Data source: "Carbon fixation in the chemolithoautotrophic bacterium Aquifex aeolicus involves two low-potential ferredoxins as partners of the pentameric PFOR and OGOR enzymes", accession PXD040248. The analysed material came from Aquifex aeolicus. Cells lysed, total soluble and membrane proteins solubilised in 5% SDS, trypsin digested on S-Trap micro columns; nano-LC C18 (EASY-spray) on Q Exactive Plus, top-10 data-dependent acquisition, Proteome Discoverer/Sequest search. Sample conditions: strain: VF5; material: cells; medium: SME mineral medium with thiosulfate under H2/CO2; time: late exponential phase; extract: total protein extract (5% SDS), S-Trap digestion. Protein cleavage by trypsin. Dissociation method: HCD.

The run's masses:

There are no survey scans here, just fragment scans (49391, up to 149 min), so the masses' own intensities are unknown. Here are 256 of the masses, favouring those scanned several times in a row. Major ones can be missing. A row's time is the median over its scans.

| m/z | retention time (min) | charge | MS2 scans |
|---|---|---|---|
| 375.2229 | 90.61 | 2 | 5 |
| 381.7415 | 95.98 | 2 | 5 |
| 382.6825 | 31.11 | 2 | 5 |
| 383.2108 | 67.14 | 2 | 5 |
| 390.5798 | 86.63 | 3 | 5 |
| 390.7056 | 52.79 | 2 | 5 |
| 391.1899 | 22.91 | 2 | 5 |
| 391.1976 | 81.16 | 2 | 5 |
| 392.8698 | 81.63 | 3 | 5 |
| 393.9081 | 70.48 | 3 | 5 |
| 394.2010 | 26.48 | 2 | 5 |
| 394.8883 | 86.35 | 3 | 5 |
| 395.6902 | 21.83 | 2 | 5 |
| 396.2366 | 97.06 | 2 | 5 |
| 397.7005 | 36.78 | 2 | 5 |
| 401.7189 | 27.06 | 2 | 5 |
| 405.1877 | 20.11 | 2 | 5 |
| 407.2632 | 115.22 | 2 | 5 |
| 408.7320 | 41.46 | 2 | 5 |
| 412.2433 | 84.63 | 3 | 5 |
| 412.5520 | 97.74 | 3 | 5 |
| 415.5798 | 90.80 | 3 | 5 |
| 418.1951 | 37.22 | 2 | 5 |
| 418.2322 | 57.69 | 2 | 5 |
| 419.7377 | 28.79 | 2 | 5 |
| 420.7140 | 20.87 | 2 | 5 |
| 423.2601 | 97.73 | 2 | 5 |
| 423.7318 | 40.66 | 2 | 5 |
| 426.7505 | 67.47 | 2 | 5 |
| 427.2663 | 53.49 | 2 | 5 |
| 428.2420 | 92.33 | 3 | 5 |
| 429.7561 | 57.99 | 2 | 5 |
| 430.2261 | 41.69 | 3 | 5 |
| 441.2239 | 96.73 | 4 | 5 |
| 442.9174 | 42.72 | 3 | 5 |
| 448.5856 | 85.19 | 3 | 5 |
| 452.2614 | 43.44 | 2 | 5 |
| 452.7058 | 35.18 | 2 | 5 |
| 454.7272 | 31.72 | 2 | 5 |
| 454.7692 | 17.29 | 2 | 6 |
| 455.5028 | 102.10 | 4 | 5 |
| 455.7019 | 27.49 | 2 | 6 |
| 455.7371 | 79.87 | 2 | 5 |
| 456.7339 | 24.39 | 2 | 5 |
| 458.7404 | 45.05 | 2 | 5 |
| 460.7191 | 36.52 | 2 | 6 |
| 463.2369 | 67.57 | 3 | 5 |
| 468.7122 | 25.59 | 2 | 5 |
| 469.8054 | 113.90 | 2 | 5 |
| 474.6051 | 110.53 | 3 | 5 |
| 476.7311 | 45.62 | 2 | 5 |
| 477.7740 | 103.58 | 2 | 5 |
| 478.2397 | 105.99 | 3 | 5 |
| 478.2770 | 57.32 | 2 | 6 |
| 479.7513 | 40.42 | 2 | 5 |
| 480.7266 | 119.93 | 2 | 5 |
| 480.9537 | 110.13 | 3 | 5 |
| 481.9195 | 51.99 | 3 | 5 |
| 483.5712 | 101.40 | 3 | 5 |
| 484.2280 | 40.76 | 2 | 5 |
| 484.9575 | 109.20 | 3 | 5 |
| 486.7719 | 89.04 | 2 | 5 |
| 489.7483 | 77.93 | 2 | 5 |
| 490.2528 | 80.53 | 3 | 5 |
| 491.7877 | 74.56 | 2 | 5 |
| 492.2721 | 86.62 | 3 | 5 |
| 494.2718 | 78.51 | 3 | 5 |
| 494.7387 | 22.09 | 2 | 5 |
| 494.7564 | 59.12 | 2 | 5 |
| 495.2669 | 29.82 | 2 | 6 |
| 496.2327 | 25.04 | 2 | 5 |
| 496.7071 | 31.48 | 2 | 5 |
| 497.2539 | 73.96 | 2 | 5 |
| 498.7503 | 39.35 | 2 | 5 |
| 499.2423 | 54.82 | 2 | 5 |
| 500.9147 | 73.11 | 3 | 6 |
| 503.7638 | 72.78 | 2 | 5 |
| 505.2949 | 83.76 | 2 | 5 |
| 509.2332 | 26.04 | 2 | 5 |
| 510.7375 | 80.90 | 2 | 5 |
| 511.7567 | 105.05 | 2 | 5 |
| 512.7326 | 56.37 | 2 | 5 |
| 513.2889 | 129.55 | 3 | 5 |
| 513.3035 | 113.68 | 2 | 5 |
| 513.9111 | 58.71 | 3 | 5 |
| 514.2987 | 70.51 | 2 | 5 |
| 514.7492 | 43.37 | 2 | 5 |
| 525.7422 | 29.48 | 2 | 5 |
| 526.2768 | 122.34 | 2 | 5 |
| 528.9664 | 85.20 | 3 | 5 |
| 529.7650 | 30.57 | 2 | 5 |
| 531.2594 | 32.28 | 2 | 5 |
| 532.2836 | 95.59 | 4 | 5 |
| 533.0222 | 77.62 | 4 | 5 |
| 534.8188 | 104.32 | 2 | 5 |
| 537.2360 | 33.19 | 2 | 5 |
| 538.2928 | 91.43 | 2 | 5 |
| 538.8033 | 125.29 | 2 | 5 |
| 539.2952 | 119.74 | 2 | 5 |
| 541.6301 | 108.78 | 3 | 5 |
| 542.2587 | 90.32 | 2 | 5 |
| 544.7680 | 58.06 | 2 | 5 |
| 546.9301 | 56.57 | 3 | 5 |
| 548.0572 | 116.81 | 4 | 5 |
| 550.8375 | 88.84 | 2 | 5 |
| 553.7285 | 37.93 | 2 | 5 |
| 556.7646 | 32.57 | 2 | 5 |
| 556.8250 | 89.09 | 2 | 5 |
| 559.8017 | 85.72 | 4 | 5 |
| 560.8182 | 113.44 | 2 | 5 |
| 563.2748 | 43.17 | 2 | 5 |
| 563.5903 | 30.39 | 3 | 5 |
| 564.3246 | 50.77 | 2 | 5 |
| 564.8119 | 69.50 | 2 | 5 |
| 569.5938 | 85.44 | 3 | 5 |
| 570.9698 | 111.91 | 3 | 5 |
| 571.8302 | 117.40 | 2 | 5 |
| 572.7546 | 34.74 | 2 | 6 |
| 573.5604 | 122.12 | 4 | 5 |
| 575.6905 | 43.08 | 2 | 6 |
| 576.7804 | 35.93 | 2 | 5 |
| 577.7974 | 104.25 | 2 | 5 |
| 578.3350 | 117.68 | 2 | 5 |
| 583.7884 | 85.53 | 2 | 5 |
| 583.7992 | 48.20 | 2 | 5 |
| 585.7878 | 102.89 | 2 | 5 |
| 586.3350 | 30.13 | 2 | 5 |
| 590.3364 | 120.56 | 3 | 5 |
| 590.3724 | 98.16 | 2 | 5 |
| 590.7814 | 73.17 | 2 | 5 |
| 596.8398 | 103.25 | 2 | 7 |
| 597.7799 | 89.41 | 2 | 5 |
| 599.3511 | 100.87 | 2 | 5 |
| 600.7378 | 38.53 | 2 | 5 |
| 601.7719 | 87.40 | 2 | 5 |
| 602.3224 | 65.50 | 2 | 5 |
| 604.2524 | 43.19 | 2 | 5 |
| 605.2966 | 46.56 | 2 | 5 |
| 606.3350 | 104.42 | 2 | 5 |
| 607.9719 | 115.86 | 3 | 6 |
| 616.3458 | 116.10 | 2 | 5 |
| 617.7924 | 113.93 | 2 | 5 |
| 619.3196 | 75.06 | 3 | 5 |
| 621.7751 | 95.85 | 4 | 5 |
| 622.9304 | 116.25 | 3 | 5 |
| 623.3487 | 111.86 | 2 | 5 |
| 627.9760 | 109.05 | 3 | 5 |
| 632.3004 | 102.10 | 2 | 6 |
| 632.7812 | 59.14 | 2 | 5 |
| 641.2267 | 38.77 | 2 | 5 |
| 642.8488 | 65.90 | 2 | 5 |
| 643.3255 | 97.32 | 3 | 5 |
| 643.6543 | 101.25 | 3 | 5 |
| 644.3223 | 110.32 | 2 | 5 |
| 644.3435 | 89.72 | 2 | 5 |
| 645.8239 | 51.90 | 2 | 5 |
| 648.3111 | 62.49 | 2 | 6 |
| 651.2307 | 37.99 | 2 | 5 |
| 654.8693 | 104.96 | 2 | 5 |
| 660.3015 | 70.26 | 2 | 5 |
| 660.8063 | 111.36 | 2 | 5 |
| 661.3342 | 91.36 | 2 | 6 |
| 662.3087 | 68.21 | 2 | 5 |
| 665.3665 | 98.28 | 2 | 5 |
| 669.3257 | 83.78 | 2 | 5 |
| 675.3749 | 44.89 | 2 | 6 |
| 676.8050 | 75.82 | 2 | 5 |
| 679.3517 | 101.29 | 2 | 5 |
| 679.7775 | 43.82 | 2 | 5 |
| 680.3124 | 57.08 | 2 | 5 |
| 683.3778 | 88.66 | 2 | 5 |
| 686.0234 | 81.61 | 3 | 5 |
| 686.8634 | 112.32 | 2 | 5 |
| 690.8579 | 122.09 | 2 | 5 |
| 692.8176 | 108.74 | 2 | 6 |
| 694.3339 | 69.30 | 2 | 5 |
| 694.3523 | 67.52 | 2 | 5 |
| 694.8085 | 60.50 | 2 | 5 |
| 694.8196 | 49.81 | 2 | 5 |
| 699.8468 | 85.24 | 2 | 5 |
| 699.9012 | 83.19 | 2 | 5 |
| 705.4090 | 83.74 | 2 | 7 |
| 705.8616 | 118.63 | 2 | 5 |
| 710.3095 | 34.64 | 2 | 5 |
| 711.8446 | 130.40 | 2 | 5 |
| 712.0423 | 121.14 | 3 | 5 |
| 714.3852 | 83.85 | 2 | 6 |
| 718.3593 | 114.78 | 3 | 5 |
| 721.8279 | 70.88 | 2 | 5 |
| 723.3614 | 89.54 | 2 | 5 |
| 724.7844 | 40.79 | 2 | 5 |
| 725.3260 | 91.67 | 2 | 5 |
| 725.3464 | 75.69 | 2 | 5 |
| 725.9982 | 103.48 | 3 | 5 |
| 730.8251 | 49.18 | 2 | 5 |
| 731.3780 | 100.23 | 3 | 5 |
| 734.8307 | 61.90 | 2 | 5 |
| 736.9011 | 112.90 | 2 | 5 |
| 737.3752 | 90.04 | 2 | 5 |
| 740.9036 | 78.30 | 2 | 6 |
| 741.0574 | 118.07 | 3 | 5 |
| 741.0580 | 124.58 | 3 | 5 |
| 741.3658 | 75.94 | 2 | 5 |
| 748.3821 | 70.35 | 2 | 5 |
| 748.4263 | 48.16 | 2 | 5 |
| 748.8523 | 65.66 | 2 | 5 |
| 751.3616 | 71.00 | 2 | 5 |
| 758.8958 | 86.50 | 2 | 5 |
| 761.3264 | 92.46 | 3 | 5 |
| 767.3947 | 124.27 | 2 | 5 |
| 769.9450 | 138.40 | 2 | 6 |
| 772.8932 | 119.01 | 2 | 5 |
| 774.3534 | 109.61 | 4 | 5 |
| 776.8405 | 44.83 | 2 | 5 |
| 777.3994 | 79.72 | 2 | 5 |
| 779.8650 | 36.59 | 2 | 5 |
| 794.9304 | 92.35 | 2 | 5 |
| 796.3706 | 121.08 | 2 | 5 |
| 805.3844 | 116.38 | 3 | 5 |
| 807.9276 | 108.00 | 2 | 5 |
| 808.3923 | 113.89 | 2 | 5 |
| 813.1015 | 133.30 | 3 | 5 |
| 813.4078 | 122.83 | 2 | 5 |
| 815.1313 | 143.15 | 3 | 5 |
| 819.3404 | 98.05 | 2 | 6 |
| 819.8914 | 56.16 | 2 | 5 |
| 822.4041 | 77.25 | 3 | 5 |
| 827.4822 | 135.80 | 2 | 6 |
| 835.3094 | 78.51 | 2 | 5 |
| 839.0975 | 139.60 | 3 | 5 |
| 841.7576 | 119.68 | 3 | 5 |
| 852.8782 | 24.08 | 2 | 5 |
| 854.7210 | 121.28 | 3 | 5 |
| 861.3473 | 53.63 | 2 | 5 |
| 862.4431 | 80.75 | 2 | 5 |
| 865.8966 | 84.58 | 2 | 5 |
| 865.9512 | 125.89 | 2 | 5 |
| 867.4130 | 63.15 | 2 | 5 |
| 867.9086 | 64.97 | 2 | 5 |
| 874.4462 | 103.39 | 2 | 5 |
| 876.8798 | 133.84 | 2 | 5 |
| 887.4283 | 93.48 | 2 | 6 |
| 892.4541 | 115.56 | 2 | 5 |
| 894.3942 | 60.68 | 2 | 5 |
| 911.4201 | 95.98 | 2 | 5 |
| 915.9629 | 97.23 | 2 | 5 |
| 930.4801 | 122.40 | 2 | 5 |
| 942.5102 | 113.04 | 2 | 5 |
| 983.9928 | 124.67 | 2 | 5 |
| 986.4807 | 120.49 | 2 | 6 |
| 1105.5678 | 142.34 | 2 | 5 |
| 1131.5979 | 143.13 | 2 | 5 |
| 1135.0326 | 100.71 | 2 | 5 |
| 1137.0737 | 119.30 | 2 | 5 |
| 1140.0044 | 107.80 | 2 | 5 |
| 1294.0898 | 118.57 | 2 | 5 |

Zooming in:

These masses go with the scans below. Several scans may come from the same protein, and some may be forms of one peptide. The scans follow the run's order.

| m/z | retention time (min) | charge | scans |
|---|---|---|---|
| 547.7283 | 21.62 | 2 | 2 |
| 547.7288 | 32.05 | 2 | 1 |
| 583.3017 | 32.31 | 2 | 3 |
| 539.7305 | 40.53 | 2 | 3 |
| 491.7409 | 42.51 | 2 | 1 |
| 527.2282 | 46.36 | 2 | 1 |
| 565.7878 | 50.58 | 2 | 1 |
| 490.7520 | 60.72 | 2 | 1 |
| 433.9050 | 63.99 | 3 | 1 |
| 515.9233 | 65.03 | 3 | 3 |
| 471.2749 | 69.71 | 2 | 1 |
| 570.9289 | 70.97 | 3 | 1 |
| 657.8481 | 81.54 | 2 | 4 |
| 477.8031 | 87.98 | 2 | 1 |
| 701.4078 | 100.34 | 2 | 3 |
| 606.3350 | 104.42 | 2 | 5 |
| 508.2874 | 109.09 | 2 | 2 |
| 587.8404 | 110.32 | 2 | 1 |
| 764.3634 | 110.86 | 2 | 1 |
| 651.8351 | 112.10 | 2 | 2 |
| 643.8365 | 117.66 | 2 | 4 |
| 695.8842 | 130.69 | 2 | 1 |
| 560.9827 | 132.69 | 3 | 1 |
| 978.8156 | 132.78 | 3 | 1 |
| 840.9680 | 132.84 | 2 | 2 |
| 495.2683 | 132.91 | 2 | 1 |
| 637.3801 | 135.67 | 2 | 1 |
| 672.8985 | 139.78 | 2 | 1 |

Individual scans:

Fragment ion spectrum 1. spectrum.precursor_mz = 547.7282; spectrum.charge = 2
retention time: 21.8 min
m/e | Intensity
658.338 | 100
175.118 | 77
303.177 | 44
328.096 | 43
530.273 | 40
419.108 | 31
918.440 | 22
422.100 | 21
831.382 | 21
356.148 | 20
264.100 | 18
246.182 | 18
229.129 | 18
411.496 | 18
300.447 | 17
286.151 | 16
Fragment annotation:
| m/z | ion |
|---|---|
| 246.18 | y2 |
| 658.34 | y6 |
| 419.11 | b3-H2O |
| 356.15 | internal PEE |
Top hit: EC[Carbamidomethyl]M[Oxidation]PEEGVK, 90%

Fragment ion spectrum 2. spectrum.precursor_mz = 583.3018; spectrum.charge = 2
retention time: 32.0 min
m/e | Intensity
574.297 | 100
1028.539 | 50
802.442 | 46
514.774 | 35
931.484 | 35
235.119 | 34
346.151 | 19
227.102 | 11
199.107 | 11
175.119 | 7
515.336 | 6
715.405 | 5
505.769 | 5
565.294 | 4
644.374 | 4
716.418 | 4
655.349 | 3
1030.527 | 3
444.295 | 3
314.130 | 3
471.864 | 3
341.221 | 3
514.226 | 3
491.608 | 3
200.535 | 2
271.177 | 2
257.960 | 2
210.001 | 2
Fragment annotation:
| m/z | ion |
|---|---|
| 175.12 | y1 |
| 444.30 | y4 |
| 515.34 | y5 |
| 644.37 | y6 |
| 715.41 | y7 |
| 802.44 | y8 |
| 931.48 | y9 |
| 1028.54 | y10 |
| 514.77 | y10^2 |
| 235.12 | b2 |
| 271.18 | y2-NH3 |
| 505.77 | y10-H2O^2 |
| 346.15 | b3-H2O |
| 574.30 | parent-H2O^2 |
| 199.11 | internal PE-CO |
| 227.10 | internal PE |
| 341.22 | internal AGVI |
Top hit: HPESAEAGVIR, 99%

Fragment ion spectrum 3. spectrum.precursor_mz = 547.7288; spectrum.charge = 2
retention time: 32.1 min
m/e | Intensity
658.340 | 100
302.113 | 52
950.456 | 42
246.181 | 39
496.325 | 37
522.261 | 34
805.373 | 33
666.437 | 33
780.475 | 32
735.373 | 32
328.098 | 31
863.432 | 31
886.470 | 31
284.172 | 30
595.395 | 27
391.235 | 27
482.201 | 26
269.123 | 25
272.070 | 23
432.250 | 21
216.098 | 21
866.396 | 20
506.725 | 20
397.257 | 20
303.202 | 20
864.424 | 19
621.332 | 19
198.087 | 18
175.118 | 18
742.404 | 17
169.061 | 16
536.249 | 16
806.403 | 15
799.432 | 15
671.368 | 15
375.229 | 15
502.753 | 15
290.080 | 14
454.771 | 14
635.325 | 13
Fragment annotation:
| m/z | ion |
|---|---|
| 246.18 | y2 |
| 303.20 | y3 |
| 658.34 | y6 |
| 805.37 | y7 |
| 290.08 | b2 |
| 272.07 | b2-H2O |
Top hit: EC[Carbamidomethyl]M[Oxidation]PEEGVK, 99%

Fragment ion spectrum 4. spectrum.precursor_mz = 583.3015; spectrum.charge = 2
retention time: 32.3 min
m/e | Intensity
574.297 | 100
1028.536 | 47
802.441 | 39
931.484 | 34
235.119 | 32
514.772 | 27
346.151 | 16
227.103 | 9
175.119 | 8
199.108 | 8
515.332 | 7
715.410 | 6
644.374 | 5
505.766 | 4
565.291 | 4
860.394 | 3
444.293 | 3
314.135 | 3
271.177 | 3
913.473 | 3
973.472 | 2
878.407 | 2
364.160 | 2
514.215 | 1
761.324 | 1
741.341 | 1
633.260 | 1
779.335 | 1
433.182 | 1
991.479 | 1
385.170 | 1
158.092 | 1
Same precursor as scan 2 and at about the same time. Recurring here: that scan's y4, y5, y6, y7, y8, y9, y10 and y10^2.
Fragment annotation:
| m/z | ion |
|---|---|
| 175.12 | y1 |
| 444.29 | y4 |
| 515.33 | y5 |
| 644.37 | y6 |
| 715.41 | y7 |
| 802.44 | y8 |
| 931.48 | y9 |
| 1028.54 | y10 |
| 514.77 | y10^2 |
| 235.12 | b2 |
| 364.16 | b3 |
| 779.34 | b8 |
| 878.41 | b9 |
| 991.48 | b10 |
| 158.09 | y1-NH3 |
| 271.18 | y2-NH3 |
| 913.47 | y9-H2O |
| 505.77 | y10-H2O^2 |
| 346.15 | b3-H2O |
| 433.18 | b4-H2O |
| 633.26 | b6-H2O |
| 761.32 | b8-H2O |
| 860.39 | b9-H2O |
| 973.47 | b10-H2O |
| 574.30 | parent-H2O^2 |
| 199.11 | internal PE-CO |
| 227.10 | internal PE |
| 314.14 | internal PES |
| 385.17 | internal PESA |
| 514.22 | internal PESAE |
Top hit: HPESAEAGVIR, 99%

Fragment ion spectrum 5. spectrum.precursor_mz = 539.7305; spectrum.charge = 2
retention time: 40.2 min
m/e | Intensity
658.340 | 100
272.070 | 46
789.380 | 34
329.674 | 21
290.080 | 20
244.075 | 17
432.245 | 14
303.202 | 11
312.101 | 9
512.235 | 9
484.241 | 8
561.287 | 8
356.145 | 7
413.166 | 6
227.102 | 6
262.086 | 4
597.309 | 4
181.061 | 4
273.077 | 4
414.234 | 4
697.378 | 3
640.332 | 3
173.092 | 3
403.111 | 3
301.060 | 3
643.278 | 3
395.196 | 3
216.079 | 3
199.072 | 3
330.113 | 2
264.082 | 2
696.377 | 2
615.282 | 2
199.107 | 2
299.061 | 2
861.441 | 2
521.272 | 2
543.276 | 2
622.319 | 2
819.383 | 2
Against scan 3, the neutral mass is about 16.00 Da lighter. Shared peaks include scan 3's b2, y3 and y6. Shifted by that mass: that scan's y7 to 789.38.
Fragment annotation:
| m/z | ion |
|---|---|
| 303.20 | y3 |
| 432.25 | y4 |
| 561.29 | y5 |
| 658.34 | y6 |
| 329.67 | y6^2 |
| 789.38 | y7 |
| 395.20 | y7^2 |
| 290.08 | b2 |
| 414.23 | y4-H2O |
| 543.28 | y5-H2O |
| 640.33 | y6-H2O |
| 272.07 | b2-H2O |
| 403.11 | b3-H2O |
| 262.09 | a2 |
| 199.11 | internal PE-CO |
| 227.10 | internal PE |
| 356.15 | internal PEE |
| 413.17 | internal PEEG |
| 512.24 | internal PEEGV |
Top hit: EC[Carbamidomethyl]MPEEGVK, 99%

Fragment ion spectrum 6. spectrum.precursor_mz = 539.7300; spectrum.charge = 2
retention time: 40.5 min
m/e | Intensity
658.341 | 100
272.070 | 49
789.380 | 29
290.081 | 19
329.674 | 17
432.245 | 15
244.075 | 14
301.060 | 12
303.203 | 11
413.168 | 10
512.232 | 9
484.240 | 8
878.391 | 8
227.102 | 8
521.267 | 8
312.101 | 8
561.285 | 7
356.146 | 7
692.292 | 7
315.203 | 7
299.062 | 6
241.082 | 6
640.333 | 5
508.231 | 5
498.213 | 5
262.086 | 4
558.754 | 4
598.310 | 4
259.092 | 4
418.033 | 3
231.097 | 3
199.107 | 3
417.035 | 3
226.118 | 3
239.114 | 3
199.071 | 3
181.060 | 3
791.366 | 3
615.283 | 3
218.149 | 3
Same precursor as scan 5 and at about the same time. Recurring here: that scan's b2, y3, y4, y5, y6, y6^2 and y7.
Fragment annotation:
| m/z | ion |
|---|---|
| 303.20 | y3 |
| 432.25 | y4 |
| 561.29 | y5 |
| 658.34 | y6 |
| 329.67 | y6^2 |
| 789.38 | y7 |
| 290.08 | b2 |
| 640.33 | y6-H2O |
| 272.07 | b2-H2O |
| 262.09 | a2 |
| 199.11 | internal PE-CO |
| 227.10 | internal PE |
| 231.10 | internal EE-CO |
| 241.08 | internal EE-H2O |
| 259.09 | internal EE |
| 356.15 | internal PEE |
| 413.17 | internal PEEG |
| 512.23 | internal PEEGV |
Top hit: EC[Carbamidomethyl]MPEEGVK, 99%

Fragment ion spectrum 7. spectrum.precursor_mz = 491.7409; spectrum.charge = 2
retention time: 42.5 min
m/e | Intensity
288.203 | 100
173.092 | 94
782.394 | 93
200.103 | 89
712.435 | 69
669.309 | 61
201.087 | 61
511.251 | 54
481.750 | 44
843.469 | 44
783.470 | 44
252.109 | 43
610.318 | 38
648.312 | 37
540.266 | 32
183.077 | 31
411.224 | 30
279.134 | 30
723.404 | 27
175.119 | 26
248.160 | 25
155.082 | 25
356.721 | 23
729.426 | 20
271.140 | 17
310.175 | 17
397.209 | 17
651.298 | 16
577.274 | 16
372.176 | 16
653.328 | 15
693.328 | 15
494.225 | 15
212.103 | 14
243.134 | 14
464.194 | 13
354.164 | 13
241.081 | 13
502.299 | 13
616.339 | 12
Fragment annotation:
| m/z | ion |
|---|---|
| 248.16 | y2 |
| 411.22 | y3 |
| 540.27 | y4 |
| 669.31 | y5 |
| 782.39 | y6 |
| 201.09 | b2 |
| 651.30 | y5-H2O |
| 183.08 | b2-H2O |
| 173.09 | a2 |
| 354.16 | internal EIE-H2O |
| 372.18 | internal EIE |
Top hit: AEIEEYTK, 99%
Probably co-isolated: QELVNSYK, 2+, precursor 490.75. Ions: y2 310.18, y3 397.21, y4 511.25, y5 610.32, y6 723.40

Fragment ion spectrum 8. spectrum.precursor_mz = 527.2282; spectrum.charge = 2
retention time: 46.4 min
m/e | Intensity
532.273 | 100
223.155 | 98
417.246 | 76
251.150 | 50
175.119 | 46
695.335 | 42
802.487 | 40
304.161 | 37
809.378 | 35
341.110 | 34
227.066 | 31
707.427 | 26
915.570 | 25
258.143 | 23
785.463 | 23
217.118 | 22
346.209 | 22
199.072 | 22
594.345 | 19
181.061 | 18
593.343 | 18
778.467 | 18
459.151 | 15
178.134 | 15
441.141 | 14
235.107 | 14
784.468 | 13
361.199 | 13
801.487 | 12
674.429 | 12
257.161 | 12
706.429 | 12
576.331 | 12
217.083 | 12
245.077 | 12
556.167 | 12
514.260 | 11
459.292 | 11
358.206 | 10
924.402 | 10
Fragment annotation:
| m/z | ion |
|---|---|
| 175.12 | y1 |
| 304.16 | y2 |
| 417.25 | y3 |
| 532.27 | y4 |
| 695.34 | y5 |
| 809.38 | y6 |
| 924.40 | y7 |
| 245.08 | b2 |
| 514.26 | y4-H2O |
| 227.07 | b2-H2O |
| 341.11 | b3-H2O |
| 217.08 | a2 |
Top hit: EDNYDLER, 99%

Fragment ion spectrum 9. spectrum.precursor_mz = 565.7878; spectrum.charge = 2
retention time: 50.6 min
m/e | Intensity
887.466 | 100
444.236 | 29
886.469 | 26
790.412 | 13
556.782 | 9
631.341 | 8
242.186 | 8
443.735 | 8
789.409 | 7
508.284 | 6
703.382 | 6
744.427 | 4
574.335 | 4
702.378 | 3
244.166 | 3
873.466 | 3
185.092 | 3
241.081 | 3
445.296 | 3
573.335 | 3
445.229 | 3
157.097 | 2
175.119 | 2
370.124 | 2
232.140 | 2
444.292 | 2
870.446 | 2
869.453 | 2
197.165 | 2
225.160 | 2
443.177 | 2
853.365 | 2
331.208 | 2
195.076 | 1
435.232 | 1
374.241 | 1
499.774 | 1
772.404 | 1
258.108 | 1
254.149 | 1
Fragment annotation:
| m/z | ion |
|---|---|
| 374.24 | y4 |
| 631.34 | y7 |
| 744.43 | y8 |
| 873.47 | y9 |
| 258.11 | b2 |
| 242.19 | y2-H2O |
| 241.08 | b2-NH3 |
| 370.12 | b3-NH3 |
| 853.37 | b9-H2O |
| 556.78 | parent-H2O^2 |
Top hit: QEELGEAGGIK, 90%

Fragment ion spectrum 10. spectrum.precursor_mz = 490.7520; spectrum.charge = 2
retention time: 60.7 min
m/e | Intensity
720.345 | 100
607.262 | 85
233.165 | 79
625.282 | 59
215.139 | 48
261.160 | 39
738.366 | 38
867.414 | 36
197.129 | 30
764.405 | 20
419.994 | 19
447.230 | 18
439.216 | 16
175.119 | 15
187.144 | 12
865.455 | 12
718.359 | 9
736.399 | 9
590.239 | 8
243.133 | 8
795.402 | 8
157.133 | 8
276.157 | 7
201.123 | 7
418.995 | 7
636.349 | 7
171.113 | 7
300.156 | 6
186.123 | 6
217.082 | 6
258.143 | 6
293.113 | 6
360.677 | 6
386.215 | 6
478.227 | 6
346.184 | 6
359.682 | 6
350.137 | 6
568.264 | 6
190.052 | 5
Fragment annotation:
| m/z | ion |
|---|---|
| 175.12 | y1 |
| 346.18 | y3 |
| 447.23 | y4 |
| 607.26 | y5 |
| 720.35 | y6 |
| 360.68 | y6^2 |
| 867.41 | y7 |
| 261.16 | b2 |
| 590.24 | y5-NH3 |
| 233.17 | a2 |
Top hit: IFIC[Carbamidomethyl]TGNR, 99%

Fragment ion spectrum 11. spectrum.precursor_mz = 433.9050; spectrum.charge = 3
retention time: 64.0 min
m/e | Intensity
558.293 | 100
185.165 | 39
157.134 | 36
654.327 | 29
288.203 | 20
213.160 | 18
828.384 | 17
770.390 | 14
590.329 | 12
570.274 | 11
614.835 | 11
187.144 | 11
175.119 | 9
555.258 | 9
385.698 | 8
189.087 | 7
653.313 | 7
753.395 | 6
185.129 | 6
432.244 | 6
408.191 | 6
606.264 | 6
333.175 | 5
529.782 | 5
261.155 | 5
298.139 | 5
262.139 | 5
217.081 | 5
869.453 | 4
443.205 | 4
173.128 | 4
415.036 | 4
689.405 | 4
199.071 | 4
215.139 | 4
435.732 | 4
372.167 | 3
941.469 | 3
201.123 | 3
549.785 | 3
Fragment annotation:
| m/z | ion |
|---|---|
| 175.12 | y1 |
| 288.20 | y2 |
| 529.78 | y9^2 |
| 558.29 | y10^2 |
| 614.84 | y11^2 |
| 185.13 | b2 |
| 549.79 | y10-NH3^2 |
| 157.13 | a2 |
Top hit: ALGGIRDEAEIR, 80%

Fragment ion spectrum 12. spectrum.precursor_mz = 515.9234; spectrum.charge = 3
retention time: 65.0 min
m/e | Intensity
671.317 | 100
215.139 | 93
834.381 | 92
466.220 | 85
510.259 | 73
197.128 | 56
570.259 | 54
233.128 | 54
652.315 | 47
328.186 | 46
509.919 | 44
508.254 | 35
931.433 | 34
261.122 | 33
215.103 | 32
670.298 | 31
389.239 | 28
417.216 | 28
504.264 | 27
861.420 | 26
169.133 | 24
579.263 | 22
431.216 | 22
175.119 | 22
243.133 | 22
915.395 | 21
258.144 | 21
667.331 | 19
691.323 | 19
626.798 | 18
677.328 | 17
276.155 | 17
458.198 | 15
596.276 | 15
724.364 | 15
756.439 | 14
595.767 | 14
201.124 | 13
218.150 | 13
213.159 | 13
Fragment annotation:
| m/z | ion |
|---|---|
| 276.16 | y2 |
| 389.24 | y3 |
| 504.26 | y4 |
| 667.33 | y5 |
| 652.32 | y10^2 |
| 243.13 | b2 |
| 579.26 | b9^2 |
| 258.14 | y2-H2O |
| 724.36 | b6-H2O |
| 861.42 | b7-H2O |
| 431.22 | b7-H2O^2 |
| 570.26 | b9-H2O^2 |
| 626.80 | b10-H2O^2 |
| 691.32 | b11-H2O^2 |
| 215.14 | a2 |
| 509.92 | parent-H2O^3 |
Top hit: EILDRDHYDLEK, 99%

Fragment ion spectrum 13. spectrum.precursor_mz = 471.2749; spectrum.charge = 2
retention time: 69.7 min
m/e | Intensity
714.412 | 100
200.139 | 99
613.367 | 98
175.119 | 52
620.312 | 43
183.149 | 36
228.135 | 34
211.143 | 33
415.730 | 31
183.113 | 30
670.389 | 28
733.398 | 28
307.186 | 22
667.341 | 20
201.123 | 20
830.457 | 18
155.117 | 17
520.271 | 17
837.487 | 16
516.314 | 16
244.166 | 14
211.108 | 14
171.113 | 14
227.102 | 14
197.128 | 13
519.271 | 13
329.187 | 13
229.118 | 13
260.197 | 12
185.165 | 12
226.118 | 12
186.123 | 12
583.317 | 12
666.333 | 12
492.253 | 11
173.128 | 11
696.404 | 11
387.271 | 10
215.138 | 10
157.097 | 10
Fragment annotation:
| m/z | ion |
|---|---|
| 175.12 | y1 |
| 387.27 | y3 |
| 516.31 | y4 |
| 613.37 | y5 |
| 307.19 | y5^2 |
| 714.41 | y6 |
| 228.14 | b2 |
| 696.40 | y6-H2O |
| 211.11 | b2-NH3 |
| 200.14 | a2 |
| 197.13 | internal IT-H2O |
| 215.14 | internal IT |
| 227.10 | internal PE |
Top hit: NITPELVR, 99%

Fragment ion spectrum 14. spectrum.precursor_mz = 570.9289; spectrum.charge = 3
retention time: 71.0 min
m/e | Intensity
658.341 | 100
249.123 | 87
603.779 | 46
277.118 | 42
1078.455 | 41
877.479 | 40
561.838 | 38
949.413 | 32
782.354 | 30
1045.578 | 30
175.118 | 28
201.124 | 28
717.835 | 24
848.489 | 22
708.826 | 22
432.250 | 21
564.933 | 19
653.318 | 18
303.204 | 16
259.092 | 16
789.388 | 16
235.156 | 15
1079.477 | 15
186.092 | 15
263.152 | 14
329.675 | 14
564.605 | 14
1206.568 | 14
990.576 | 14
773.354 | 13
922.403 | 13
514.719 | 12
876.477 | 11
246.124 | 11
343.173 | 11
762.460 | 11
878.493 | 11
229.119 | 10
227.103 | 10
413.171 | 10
Compared with scan 5, the neutral mass is about 632.32 Da heavier. Shared peaks include scan 5's y3, y4, y6, y6^2 and y7. Moved by the same mass: that scan's b2 to 922.40 (b7 here).
Fragment annotation:
| m/z | ion |
|---|---|
| 303.20 | y3 |
| 432.25 | y4 |
| 658.34 | y6 |
| 329.68 | y6^2 |
| 789.39 | y7 |
| 949.41 | y8 |
| 1078.46 | y9 |
| 1206.57 | y10 |
| 603.78 | y10^2 |
| 653.32 | y11^2 |
| 717.84 | y12^2 |
| 782.35 | y13^2 |
| 277.12 | b2 |
| 922.40 | b7 |
| 708.83 | y12-H2O^2 |
| 773.35 | y13-H2O^2 |
| 249.12 | a2 |
| 564.93 | parent-H2O^3 |
| 201.12 | internal EV-CO |
| 227.10 | internal PE |
| 229.12 | internal EV |
| 259.09 | internal EE |
| 413.17 | internal PEEG |
Top hit: FEEVKEC[Carbamidomethyl]MPEEGVK, 99%

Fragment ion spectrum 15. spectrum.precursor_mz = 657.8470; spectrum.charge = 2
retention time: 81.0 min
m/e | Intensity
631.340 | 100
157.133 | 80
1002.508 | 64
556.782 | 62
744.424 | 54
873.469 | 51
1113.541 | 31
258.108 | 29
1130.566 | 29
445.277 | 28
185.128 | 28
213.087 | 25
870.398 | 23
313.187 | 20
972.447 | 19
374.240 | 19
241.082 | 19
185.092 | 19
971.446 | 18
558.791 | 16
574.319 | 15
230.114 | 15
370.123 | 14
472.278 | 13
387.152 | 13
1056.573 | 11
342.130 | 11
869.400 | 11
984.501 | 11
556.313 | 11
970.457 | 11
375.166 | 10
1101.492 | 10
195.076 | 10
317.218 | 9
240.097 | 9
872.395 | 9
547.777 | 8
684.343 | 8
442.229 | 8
Against scan 9, the neutral mass is about 184.12 Da heavier. Shared peaks include scan 9's y4, y7, y8 and y9. Moved by the same mass: that scan's b2 to 442.23 (b4 here).
Fragment annotation:
| m/z | ion |
|---|---|
| 317.22 | y3 |
| 374.24 | y4 |
| 445.28 | y5 |
| 574.32 | y6 |
| 631.34 | y7 |
| 744.42 | y8 |
| 873.47 | y9 |
| 1002.51 | y10 |
| 1130.57 | y11 |
| 185.13 | b2 |
| 313.19 | b3 |
| 442.23 | b4 |
| 556.31 | y6-H2O |
| 984.50 | y10-H2O |
| 1113.54 | y11-NH3 |
| 556.78 | y11-H2O^2 |
| 157.13 | a2 |
| 230.11 | internal QE-CO |
| 240.10 | internal QE-H2O |
| 258.11 | internal QE |
| 387.15 | internal QEE |
Top hit: AIQEELGEAGGIK, 99%

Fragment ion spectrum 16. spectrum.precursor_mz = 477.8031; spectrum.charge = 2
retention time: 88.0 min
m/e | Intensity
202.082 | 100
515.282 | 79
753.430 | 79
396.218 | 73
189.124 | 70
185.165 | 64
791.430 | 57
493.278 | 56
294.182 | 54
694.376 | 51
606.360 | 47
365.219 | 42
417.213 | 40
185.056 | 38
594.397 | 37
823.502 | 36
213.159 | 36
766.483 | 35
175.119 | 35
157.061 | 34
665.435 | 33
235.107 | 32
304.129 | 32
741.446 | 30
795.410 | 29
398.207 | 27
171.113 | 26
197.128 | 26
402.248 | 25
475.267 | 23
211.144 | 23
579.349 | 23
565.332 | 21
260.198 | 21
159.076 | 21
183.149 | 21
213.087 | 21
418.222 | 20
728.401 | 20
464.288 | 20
Fragment annotation:
| m/z | ion |
|---|---|
| 189.12 | y2 |
| 594.40 | b6 |
| 665.44 | b7 |
| 766.48 | b8 |
| 823.50 | b9 |
| 171.11 | y2-H2O |
Top hit: KPLVGVATGL, 75%

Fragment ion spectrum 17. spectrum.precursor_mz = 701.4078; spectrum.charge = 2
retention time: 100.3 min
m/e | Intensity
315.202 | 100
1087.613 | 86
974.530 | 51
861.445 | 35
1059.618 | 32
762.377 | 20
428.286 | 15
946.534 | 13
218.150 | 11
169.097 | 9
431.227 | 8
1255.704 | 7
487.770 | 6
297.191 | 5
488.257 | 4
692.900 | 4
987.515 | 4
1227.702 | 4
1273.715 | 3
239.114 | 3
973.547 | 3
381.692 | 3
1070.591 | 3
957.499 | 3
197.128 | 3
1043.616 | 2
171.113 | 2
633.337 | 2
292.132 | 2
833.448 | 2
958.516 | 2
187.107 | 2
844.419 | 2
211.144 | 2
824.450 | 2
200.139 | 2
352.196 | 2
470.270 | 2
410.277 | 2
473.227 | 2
Fragment annotation:
| m/z | ion |
|---|---|
| 218.15 | y2 |
| 315.20 | y3 |
| 428.29 | y4 |
| 470.27 | b4 |
| 633.34 | b5 |
| 762.38 | b6 |
| 381.69 | b6^2 |
| 861.45 | b7 |
| 431.23 | b7^2 |
| 974.53 | b8 |
| 487.77 | b8^2 |
| 1087.61 | b9 |
| 1255.70 | b11 |
| 200.14 | y2-H2O |
| 297.19 | y3-H2O |
| 410.28 | y4-H2O |
| 1227.70 | y11-H2O |
| 844.42 | b7-NH3 |
| 957.50 | b8-NH3 |
| 1070.59 | b9-NH3 |
| 833.45 | a7 |
| 946.53 | a8 |
| 1059.62 | a9 |
| 692.90 | parent-NH3^2 |
| 169.10 | internal PA |
| 211.14 | internal LP |
Top hit: RAEIYEVILPAK, 99%

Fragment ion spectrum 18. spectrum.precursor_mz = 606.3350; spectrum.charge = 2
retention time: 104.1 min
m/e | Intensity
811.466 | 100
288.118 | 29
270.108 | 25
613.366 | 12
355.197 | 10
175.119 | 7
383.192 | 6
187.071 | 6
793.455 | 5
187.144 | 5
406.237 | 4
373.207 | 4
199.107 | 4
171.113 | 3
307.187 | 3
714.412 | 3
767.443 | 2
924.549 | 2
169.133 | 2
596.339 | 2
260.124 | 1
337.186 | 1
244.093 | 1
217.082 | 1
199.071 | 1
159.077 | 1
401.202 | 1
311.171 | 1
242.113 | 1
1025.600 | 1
Fragment annotation:
| m/z | ion |
|---|---|
| 175.12 | y1 |
| 613.37 | y5 |
| 307.19 | y5^2 |
| 714.41 | y6 |
| 811.47 | y7 |
| 406.24 | y7^2 |
| 924.55 | y8 |
| 1025.60 | y9 |
| 187.07 | b2 |
| 288.12 | b3 |
| 401.20 | b4 |
| 596.34 | y5-NH3 |
| 793.46 | y7-H2O |
| 270.11 | b3-H2O |
| 383.19 | b4-H2O |
| 159.08 | a2 |
| 260.12 | a3 |
| 373.21 | a4 |
| 171.11 | internal PT-CO |
| 199.07 | internal DT-H2O |
| 199.11 | internal PT |
| 217.08 | internal DT |
Top hit: ADTIPTPLLDR, 99%

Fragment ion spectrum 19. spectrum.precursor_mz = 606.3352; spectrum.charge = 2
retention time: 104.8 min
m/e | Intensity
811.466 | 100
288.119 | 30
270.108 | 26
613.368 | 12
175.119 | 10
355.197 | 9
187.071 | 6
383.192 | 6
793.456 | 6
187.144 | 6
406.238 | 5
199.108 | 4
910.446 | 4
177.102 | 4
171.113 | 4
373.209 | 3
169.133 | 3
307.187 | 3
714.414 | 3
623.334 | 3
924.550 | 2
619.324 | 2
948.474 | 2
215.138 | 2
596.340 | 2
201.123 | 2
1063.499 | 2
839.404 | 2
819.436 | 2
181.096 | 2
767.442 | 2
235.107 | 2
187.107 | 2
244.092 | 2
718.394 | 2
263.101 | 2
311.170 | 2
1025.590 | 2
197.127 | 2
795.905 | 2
Same precursor as scan 18. Recurring here: that scan's y1, y5, y5^2, y6, y7, y7^2, y8 and y9.
Fragment annotation:
| m/z | ion |
|---|---|
| 175.12 | y1 |
| 613.37 | y5 |
| 307.19 | y5^2 |
| 714.41 | y6 |
| 811.47 | y7 |
| 406.24 | y7^2 |
| 924.55 | y8 |
| 1025.59 | y9 |
| 187.07 | b2 |
| 288.12 | b3 |
| 596.34 | y5-NH3 |
| 793.46 | y7-H2O |
| 270.11 | b3-H2O |
| 383.19 | b4-H2O |
| 171.11 | internal PT-CO |
| 181.10 | internal PT-H2O |
| 187.14 | internal TI-CO |
| 197.13 | internal TI-H2O |
| 199.11 | internal PT |
| 215.14 | internal TI |
Top hit: ADTIPTPLLDR, 99%

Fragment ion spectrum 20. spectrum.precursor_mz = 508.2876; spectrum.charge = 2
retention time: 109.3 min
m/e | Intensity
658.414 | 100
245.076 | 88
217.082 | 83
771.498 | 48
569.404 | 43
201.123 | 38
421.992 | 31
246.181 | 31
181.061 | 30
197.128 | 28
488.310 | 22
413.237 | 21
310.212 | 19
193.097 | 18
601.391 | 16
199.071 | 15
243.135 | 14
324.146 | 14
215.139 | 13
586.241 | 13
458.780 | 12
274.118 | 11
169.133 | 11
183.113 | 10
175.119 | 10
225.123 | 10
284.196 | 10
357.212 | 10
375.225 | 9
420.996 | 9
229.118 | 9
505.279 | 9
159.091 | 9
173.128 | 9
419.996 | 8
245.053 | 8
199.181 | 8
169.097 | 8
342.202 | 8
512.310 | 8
Fragment annotation:
| m/z | ion |
|---|---|
| 246.18 | y2 |
| 375.23 | y3 |
| 488.31 | y4 |
| 601.39 | y5 |
| 658.41 | y6 |
| 771.50 | y7 |
| 245.08 | b2 |
| 357.21 | y3-H2O |
| 217.08 | a2 |
| 201.12 | internal EV-CO |
| 215.14 | internal EI-CO |
| 225.12 | internal EI-H2O |
| 229.12 | internal EV |
| 243.14 | internal EI |
| 284.20 | internal IGL |
| 342.20 | internal LEV |
| 413.24 | internal EIGL |
Top hit: DEIGLLEVK, 99%

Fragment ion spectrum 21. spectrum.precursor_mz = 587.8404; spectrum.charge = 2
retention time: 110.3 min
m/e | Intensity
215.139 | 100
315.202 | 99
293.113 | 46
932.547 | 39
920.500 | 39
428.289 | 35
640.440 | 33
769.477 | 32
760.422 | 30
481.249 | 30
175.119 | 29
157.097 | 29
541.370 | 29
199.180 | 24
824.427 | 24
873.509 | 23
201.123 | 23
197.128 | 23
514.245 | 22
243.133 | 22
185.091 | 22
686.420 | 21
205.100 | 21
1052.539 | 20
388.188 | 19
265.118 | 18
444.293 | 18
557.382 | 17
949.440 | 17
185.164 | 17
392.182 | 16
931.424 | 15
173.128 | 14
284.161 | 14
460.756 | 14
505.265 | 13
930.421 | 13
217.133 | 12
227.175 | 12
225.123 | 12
Compared with scan 17, this peptide measures about 227.13 Da lighter. Shared peaks include that scan's y3 and y4. Moved by the same mass: scan 17's b4 to 243.13 (b2 here).
Fragment annotation:
| m/z | ion |
|---|---|
| 315.20 | y3 |
| 428.29 | y4 |
| 541.37 | y5 |
| 640.44 | y6 |
| 769.48 | y7 |
| 932.55 | y8 |
| 243.13 | b2 |
| 201.12 | y2-NH3 |
| 225.12 | b2-H2O |
| 388.19 | b3-H2O |
| 215.14 | a2 |
| 199.18 | internal IL-CO |
| 227.18 | internal IL |
| 265.12 | internal YE-CO |
| 293.11 | internal YE |
| 392.18 | internal YEV |
| 505.27 | internal IYEV |
Top hit: EIYEVILPAK, 99%

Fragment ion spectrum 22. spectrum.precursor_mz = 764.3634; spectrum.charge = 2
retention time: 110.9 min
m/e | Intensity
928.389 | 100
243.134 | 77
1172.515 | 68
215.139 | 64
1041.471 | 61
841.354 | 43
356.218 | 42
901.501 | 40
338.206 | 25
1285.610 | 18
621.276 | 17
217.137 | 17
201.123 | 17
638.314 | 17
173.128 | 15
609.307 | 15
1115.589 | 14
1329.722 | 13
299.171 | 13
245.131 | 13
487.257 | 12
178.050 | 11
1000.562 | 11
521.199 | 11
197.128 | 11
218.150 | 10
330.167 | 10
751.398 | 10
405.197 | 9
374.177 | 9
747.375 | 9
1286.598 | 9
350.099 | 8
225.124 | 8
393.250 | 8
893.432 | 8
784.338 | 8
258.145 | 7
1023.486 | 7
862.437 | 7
Fragment annotation:
| m/z | ion |
|---|---|
| 405.20 | y3 |
| 621.28 | y5 |
| 784.34 | y6 |
| 841.35 | y7 |
| 928.39 | y8 |
| 1041.47 | y9 |
| 1172.52 | y10 |
| 1285.61 | y11 |
| 243.13 | b2 |
| 356.22 | b3 |
| 487.26 | b4 |
| 258.15 | y2-H2O |
| 225.12 | b2-H2O |
| 338.21 | b3-H2O |
| 215.14 | a2 |
| 173.13 | internal LS-CO |
| 201.12 | internal LS |
| 217.14 | internal IM-CO |
| 245.13 | internal IM |
Top hit: ELIMLSGYSEEEK, 99%

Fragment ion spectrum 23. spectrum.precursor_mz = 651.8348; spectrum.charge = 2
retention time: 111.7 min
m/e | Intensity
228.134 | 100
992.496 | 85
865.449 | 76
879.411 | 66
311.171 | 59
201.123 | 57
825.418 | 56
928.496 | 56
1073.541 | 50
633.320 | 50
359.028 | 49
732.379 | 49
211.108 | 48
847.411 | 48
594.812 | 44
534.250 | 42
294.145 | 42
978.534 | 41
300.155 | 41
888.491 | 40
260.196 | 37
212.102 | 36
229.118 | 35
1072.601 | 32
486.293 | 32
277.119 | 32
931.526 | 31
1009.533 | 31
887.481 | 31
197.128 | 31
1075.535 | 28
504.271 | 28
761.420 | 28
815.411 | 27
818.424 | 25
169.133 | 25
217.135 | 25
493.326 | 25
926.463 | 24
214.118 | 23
Fragment annotation:
| m/z | ion |
|---|---|
| 504.27 | y4 |
| 732.38 | y6 |
| 879.41 | y7 |
| 992.50 | y8 |
| 594.81 | y10^2 |
| 212.10 | b2 |
| 311.17 | b3 |
| 815.41 | y7-CH4SO |
| 928.50 | y8-CH4SO |
| 294.15 | b3-NH3 |
Top hit: NPVIM[Oxidation]LDEIDK, 99%

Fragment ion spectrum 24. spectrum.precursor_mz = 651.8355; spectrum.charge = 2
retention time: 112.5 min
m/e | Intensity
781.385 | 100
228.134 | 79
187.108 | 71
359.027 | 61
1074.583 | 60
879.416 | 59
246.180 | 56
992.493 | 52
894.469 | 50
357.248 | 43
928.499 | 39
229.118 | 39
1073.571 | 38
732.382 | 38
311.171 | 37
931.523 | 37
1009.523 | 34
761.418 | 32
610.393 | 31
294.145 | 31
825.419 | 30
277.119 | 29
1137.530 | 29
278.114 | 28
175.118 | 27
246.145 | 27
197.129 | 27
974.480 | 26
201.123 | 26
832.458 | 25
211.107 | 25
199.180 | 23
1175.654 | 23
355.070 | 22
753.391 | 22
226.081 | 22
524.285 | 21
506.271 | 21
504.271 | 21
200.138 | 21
The same precursor as scan 23. Recurring here: that scan's b3, y4, y6, y7 and y8.
Fragment annotation:
| m/z | ion |
|---|---|
| 504.27 | y4 |
| 732.38 | y6 |
| 879.42 | y7 |
| 992.49 | y8 |
| 311.17 | b3 |
| 928.50 | y8-CH4SO |
| 974.48 | y8-H2O |
| 1073.57 | y9-H2O |
| 294.15 | b3-NH3 |
| 781.39 | b7-H2O |
Top hit: NPVIM[Oxidation]LDEIDK, 90%

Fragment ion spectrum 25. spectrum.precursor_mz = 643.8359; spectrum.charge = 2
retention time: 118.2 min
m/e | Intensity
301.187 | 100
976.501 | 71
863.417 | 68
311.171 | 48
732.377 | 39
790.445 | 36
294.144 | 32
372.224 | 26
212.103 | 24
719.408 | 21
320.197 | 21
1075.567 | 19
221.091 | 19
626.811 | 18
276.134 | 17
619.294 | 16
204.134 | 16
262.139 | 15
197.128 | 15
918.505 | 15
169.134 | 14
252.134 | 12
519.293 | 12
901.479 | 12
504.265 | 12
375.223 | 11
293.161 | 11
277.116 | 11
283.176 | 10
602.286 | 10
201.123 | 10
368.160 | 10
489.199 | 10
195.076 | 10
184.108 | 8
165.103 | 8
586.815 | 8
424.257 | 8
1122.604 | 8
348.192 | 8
Relative to scan 23, this peptide measures about 16.00 Da lighter. The peaks in common include scan 23's b2, b3, y4 and y6. Moved by the same mass, divided by the ion's charge: that scan's y7 to 863.42, y8 to 976.50, y10^2 to 586.82.
Fragment annotation:
| m/z | ion |
|---|---|
| 262.14 | y2 |
| 375.22 | y3 |
| 504.27 | y4 |
| 619.29 | y5 |
| 732.38 | y6 |
| 863.42 | y7 |
| 976.50 | y8 |
| 1075.57 | y9 |
| 586.82 | y10^2 |
| 212.10 | b2 |
| 311.17 | b3 |
| 424.26 | b4 |
| 195.08 | b2-NH3 |
| 293.16 | b3-H2O |
| 294.14 | b3-NH3 |
| 184.11 | a2 |
| 283.18 | a3 |
| 169.13 | internal PV-CO |
| 197.13 | internal PV |
| 489.20 | internal MLDE |
Top hit: NPVIMLDEIDK, 99%

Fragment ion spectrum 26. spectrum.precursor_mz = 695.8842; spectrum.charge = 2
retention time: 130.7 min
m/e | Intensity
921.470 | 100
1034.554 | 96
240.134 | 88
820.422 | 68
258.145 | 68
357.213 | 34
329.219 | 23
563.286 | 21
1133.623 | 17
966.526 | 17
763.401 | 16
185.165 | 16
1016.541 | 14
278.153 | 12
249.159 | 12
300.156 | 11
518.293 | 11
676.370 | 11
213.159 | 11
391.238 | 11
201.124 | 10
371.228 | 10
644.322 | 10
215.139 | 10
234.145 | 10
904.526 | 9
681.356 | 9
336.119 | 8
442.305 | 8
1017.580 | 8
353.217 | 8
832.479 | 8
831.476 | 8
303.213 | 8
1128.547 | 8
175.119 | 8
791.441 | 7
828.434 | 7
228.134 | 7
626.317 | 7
Fragment annotation:
| m/z | ion |
|---|---|
| 278.15 | y2 |
| 391.24 | y3 |
| 563.29 | y5 |
| 676.37 | y6 |
| 763.40 | y7 |
| 820.42 | y8 |
| 921.47 | y9 |
| 1034.55 | y10 |
| 1133.62 | y11 |
| 258.15 | b3 |
| 357.21 | b4 |
| 1016.54 | y10-H2O |
| 240.13 | b3-H2O |
| 329.22 | a4 |
| 185.17 | internal LV-CO |
| 201.12 | internal SL |
| 213.16 | internal LV |
| 215.14 | internal LT |
| 371.23 | internal VLTG |
Top hit: GSLVLTGSLGDIMK, 99%

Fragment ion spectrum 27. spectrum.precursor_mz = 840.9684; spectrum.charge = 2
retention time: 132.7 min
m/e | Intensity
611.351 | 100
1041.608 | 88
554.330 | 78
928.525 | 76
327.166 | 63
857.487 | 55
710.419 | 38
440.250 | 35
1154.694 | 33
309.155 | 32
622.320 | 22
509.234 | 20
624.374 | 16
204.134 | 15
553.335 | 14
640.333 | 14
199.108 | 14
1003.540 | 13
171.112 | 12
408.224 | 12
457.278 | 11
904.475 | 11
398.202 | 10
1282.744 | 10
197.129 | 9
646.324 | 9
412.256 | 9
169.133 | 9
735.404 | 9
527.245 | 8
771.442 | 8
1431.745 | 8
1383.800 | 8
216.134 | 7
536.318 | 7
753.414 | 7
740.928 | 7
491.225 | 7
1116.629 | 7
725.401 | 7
Fragment annotation:
| m/z | ion |
|---|---|
| 204.13 | y2 |
| 457.28 | y5 |
| 554.33 | y6 |
| 611.35 | y7 |
| 710.42 | y8 |
| 857.49 | y9 |
| 928.53 | y10 |
| 1041.61 | y11 |
| 1154.69 | y12 |
| 1282.74 | y13 |
| 1383.80 | y14 |
| 740.93 | y15^2 |
| 527.25 | b5 |
| 640.33 | b6 |
| 753.41 | b7 |
| 440.25 | y5-NH3 |
| 509.23 | b5-H2O |
| 622.32 | b6-H2O |
| 735.40 | b7-H2O |
| 171.11 | internal PT-CO |
| 199.11 | internal PT |
| 309.16 | internal GPPG |
| 327.17 | internal PTQ |
| 398.20 | internal APTQ |
| 408.22 | internal PPGVG |
| 553.34 | internal PTQIL |
| 624.37 | internal PTQILA |
Top hit: EAPTQILAFVGPPGVGK, 99%

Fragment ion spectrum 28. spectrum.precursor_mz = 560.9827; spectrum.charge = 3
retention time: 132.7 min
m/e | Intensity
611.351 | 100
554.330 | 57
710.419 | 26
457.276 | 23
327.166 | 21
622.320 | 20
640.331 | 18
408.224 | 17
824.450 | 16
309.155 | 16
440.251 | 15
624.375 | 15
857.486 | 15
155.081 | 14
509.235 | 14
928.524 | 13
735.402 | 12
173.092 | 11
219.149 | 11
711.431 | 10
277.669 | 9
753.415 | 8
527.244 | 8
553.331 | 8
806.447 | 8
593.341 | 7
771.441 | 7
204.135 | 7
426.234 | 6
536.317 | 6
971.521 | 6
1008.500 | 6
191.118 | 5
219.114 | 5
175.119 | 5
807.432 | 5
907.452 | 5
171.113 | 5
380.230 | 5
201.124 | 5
Same neutral mass as scan 27, in a different charge state and at about the same time. Recurring here: scan 27's b7, y2, y5, y6, y7, y8, y9 and y10.
Fragment annotation:
| m/z | ion |
|---|---|
| 204.14 | y2 |
| 457.28 | y5 |
| 554.33 | y6 |
| 277.67 | y6^2 |
| 611.35 | y7 |
| 710.42 | y8 |
| 857.49 | y9 |
| 928.52 | y10 |
| 527.24 | b5 |
| 640.33 | b6 |
| 753.42 | b7 |
| 824.45 | b8 |
| 971.52 | b9 |
| 440.25 | y5-NH3 |
| 509.24 | b5-H2O |
| 622.32 | b6-H2O |
| 735.40 | b7-H2O |
| 806.45 | b8-H2O |
| 807.43 | b8-NH3 |
| 173.09 | a2 |
| 155.08 | internal GP |
| 191.12 | internal AF-CO |
| 219.11 | internal AF |
| 309.16 | internal GPPG |
| 327.17 | internal PTQ |
| 408.22 | internal PPGVG |
| 553.33 | internal PTQIL |
| 624.38 | internal PTQILA |
Top hit: EAPTQILAFVGPPGVGK, 99%

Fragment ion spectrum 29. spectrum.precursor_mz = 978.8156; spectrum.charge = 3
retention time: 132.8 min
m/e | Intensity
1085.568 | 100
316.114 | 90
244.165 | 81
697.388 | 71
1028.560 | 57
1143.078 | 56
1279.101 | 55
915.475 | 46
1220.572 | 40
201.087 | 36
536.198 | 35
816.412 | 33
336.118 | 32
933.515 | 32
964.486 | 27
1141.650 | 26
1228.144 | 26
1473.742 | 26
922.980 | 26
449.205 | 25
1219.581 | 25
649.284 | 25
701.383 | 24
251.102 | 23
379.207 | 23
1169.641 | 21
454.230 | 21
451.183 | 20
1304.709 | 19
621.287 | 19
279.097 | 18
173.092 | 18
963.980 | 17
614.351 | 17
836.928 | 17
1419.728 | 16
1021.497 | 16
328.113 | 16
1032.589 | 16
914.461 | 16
Fragment annotation:
| m/z | ion |
|---|---|
| 244.17 | y2 |
| 697.39 | y7 |
| 933.52 | y9 |
| 1032.59 | y10 |
| 1169.64 | y11 |
| 922.98 | y17^2 |
| 1085.57 | y20^2 |
| 1143.08 | y21^2 |
| 1228.14 | y23^2 |
| 201.09 | b2 |
| 316.11 | b3 |
| 536.20 | b5 |
| 649.28 | b6 |
| 173.09 | a2 |
| 621.29 | a6 |
| 251.10 | internal DY-CO |
| 279.10 | internal DY |
| 328.11 | internal DPD |
| 336.12 | internal DYG |
| 449.21 | internal DYGI |
| 454.23 | internal PEGAV |
Top hit: AEDYGIDPDIFSQVDVHVHVPEGAVPK isolated at M+1, 90%

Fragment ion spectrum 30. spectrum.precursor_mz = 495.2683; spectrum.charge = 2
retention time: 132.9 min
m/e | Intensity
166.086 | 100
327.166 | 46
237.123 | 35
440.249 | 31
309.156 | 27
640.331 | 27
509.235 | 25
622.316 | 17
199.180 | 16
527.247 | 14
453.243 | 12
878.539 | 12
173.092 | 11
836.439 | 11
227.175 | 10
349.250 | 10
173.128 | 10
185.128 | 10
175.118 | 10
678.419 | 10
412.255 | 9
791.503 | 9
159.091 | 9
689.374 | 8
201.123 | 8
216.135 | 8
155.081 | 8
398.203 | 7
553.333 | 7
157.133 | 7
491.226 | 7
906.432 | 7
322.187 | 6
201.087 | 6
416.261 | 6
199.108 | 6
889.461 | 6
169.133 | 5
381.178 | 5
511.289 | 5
Compared with scan 27, the neutral mass is about 691.40 Da lighter. The peaks in common include scan 27's b5 and b6. Moved by the same mass: scan 27's y9 to 166.09 (y1 here), y10 to 237.12 (y2 here).
Fragment annotation:
| m/z | ion |
|---|---|
| 166.09 | y1 |
| 237.12 | y2 |
| 201.09 | b2 |
| 527.25 | b5 |
| 640.33 | b6 |
| 381.18 | b4-H2O |
| 509.24 | b5-H2O |
| 622.32 | b6-H2O |
| 173.09 | a2 |
| 157.13 | internal LA-CO |
| 185.13 | internal LA |
| 199.11 | internal PT |
| 199.18 | internal IL-CO |
| 227.18 | internal IL |
| 309.16 | internal PTQ-H2O |
| 327.17 | internal PTQ |
| 398.20 | internal APTQ |
| 440.25 | internal PTQI |
| 553.33 | internal PTQIL |
Top hit: EAPTQILAF, 99%

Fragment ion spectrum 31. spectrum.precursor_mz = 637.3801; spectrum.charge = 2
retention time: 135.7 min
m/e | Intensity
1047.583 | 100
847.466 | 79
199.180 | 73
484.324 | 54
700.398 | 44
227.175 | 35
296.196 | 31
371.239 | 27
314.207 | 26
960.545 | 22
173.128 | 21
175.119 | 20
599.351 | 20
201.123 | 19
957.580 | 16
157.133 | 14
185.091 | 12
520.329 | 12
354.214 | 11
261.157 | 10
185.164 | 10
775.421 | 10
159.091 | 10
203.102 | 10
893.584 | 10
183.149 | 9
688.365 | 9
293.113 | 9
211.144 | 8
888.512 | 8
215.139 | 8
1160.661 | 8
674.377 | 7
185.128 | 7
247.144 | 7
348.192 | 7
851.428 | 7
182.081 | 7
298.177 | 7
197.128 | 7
Fragment annotation:
| m/z | ion |
|---|---|
| 175.12 | y1 |
| 371.24 | y3 |
| 484.32 | y4 |
| 599.35 | y5 |
| 700.40 | y6 |
| 847.47 | y7 |
| 960.55 | y8 |
| 1047.58 | y9 |
| 1160.66 | y10 |
| 227.18 | b2 |
| 314.21 | b3 |
| 354.21 | y3-NH3 |
| 296.20 | b3-H2O |
| 199.18 | a2 |
| 173.13 | internal LS-CO |
| 183.15 | internal IP-CO |
| 197.13 | internal PV |
| 201.12 | internal LS |
| 211.14 | internal IP |
| 261.16 | internal LF |
| 348.19 | internal SLF |
Top hit: LLSLFTDIPVR, 99%

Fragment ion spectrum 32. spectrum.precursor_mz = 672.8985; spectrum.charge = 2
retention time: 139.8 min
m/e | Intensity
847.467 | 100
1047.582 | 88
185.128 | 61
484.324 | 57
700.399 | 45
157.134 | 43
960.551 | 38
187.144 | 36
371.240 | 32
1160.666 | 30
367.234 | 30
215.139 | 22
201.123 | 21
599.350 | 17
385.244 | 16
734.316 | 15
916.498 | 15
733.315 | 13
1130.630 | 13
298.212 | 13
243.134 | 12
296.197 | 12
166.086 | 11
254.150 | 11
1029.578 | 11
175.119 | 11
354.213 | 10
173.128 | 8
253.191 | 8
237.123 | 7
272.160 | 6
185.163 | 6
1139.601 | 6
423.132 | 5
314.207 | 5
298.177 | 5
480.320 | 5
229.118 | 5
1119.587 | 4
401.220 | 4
Relative to scan 31, this peptide measures about 71.04 Da heavier. The peaks in common include scan 31's y3, y4, y5, y6, y7, y8, y9 and y10. Shifted by that mass: that scan's b2 to 298.21 (b3 here), b3 to 385.24 (b4 here).
Fragment annotation:
| m/z | ion |
|---|---|
| 175.12 | y1 |
| 371.24 | y3 |
| 484.32 | y4 |
| 599.35 | y5 |
| 700.40 | y6 |
| 847.47 | y7 |
| 960.55 | y8 |
| 1047.58 | y9 |
| 1160.67 | y10 |
| 185.13 | b2 |
| 298.21 | b3 |
| 385.24 | b4 |
| 354.21 | y3-NH3 |
| 1029.58 | y9-H2O |
| 367.23 | b4-H2O |
| 480.32 | b5-H2O |
| 157.13 | a2 |
| 173.13 | internal LS-CO |
| 201.12 | internal LS |
| 229.12 | internal DI |
| 296.20 | internal LLS-H2O |
| 314.21 | internal LLS |
Top hit: ALLSLFTDIPVR, 99%

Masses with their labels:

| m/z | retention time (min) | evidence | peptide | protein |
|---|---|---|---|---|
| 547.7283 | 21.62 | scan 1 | EC[Carbamidomethyl]M[Oxidation]PEEGVK | lon |
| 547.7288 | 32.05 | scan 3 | EC[Carbamidomethyl]M[Oxidation]PEEGVK | lon |
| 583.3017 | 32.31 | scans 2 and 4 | HPESAEAGVIR | lon |
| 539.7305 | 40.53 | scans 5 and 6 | EC[Carbamidomethyl]MPEEGVK | lon |
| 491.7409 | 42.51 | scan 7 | AEIEEYTK | lon |
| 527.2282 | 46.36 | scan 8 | EDNYDLER | lon |
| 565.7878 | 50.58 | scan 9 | QEELGEAGGIK | lon |
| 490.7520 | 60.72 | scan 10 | IFIC[Carbamidomethyl]TGNR | lon |
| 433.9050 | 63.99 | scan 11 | ALGGIRDEAEIR (uncertain) | lon, if the peptide is right |
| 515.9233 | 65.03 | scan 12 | EILDRDHYDLEK | lon |
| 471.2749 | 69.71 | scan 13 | NITPELVR | lon |
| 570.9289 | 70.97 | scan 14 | FEEVKEC[Carbamidomethyl]MPEEGVK | lon |
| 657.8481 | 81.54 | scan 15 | AIQEELGEAGGIK | lon |
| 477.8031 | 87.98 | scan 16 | KPLVGVATGL (uncertain) | lon, if the peptide is right |
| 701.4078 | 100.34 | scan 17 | RAEIYEVILPAK | lon |
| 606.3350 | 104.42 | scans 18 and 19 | ADTIPTPLLDR | lon |
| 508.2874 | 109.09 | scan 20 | DEIGLLEVK | lon |
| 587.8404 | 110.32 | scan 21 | EIYEVILPAK | lon |
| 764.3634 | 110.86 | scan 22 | ELIMLSGYSEEEK | lon |
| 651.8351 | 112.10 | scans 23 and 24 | NPVIM[Oxidation]LDEIDK | lon |
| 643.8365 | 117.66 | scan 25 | NPVIMLDEIDK | lon |
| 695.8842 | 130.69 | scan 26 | GSLVLTGSLGDIMK | lon |
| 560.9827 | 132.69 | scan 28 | EAPTQILAFVGPPGVGK | lon |
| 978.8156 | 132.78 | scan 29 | AEDYGIDPDIFSQVDVHVHVPEGAVPK isolated at M+1 | lon |
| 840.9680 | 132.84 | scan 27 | EAPTQILAFVGPPGVGK | lon |
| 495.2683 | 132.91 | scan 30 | EAPTQILAF | lon |
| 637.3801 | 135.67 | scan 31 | LLSLFTDIPVR | lon |
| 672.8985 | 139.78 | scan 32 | ALLSLFTDIPVR | lon |

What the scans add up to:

- Scans 1, 2, 3, 4, 5, 6, 7, 8, 9, 10, 12, 13, 14, 15, 17, 18, 19, 20, 21, 22, 23, 24, 25, 26, 27, 28, 29, 30, 31 and 32: 22 peptides of Lon protease (lon, O66605). These scans cover residues 212-220, 246-266, 268-281, 294-304, 320-327, 330-341, 360-376, 431-441, 481-499, 501-513, 583-590, 635-648, 662-688, 700-711 and 741-752 of its 795 residues. Scans 11 and 16 may belong here too.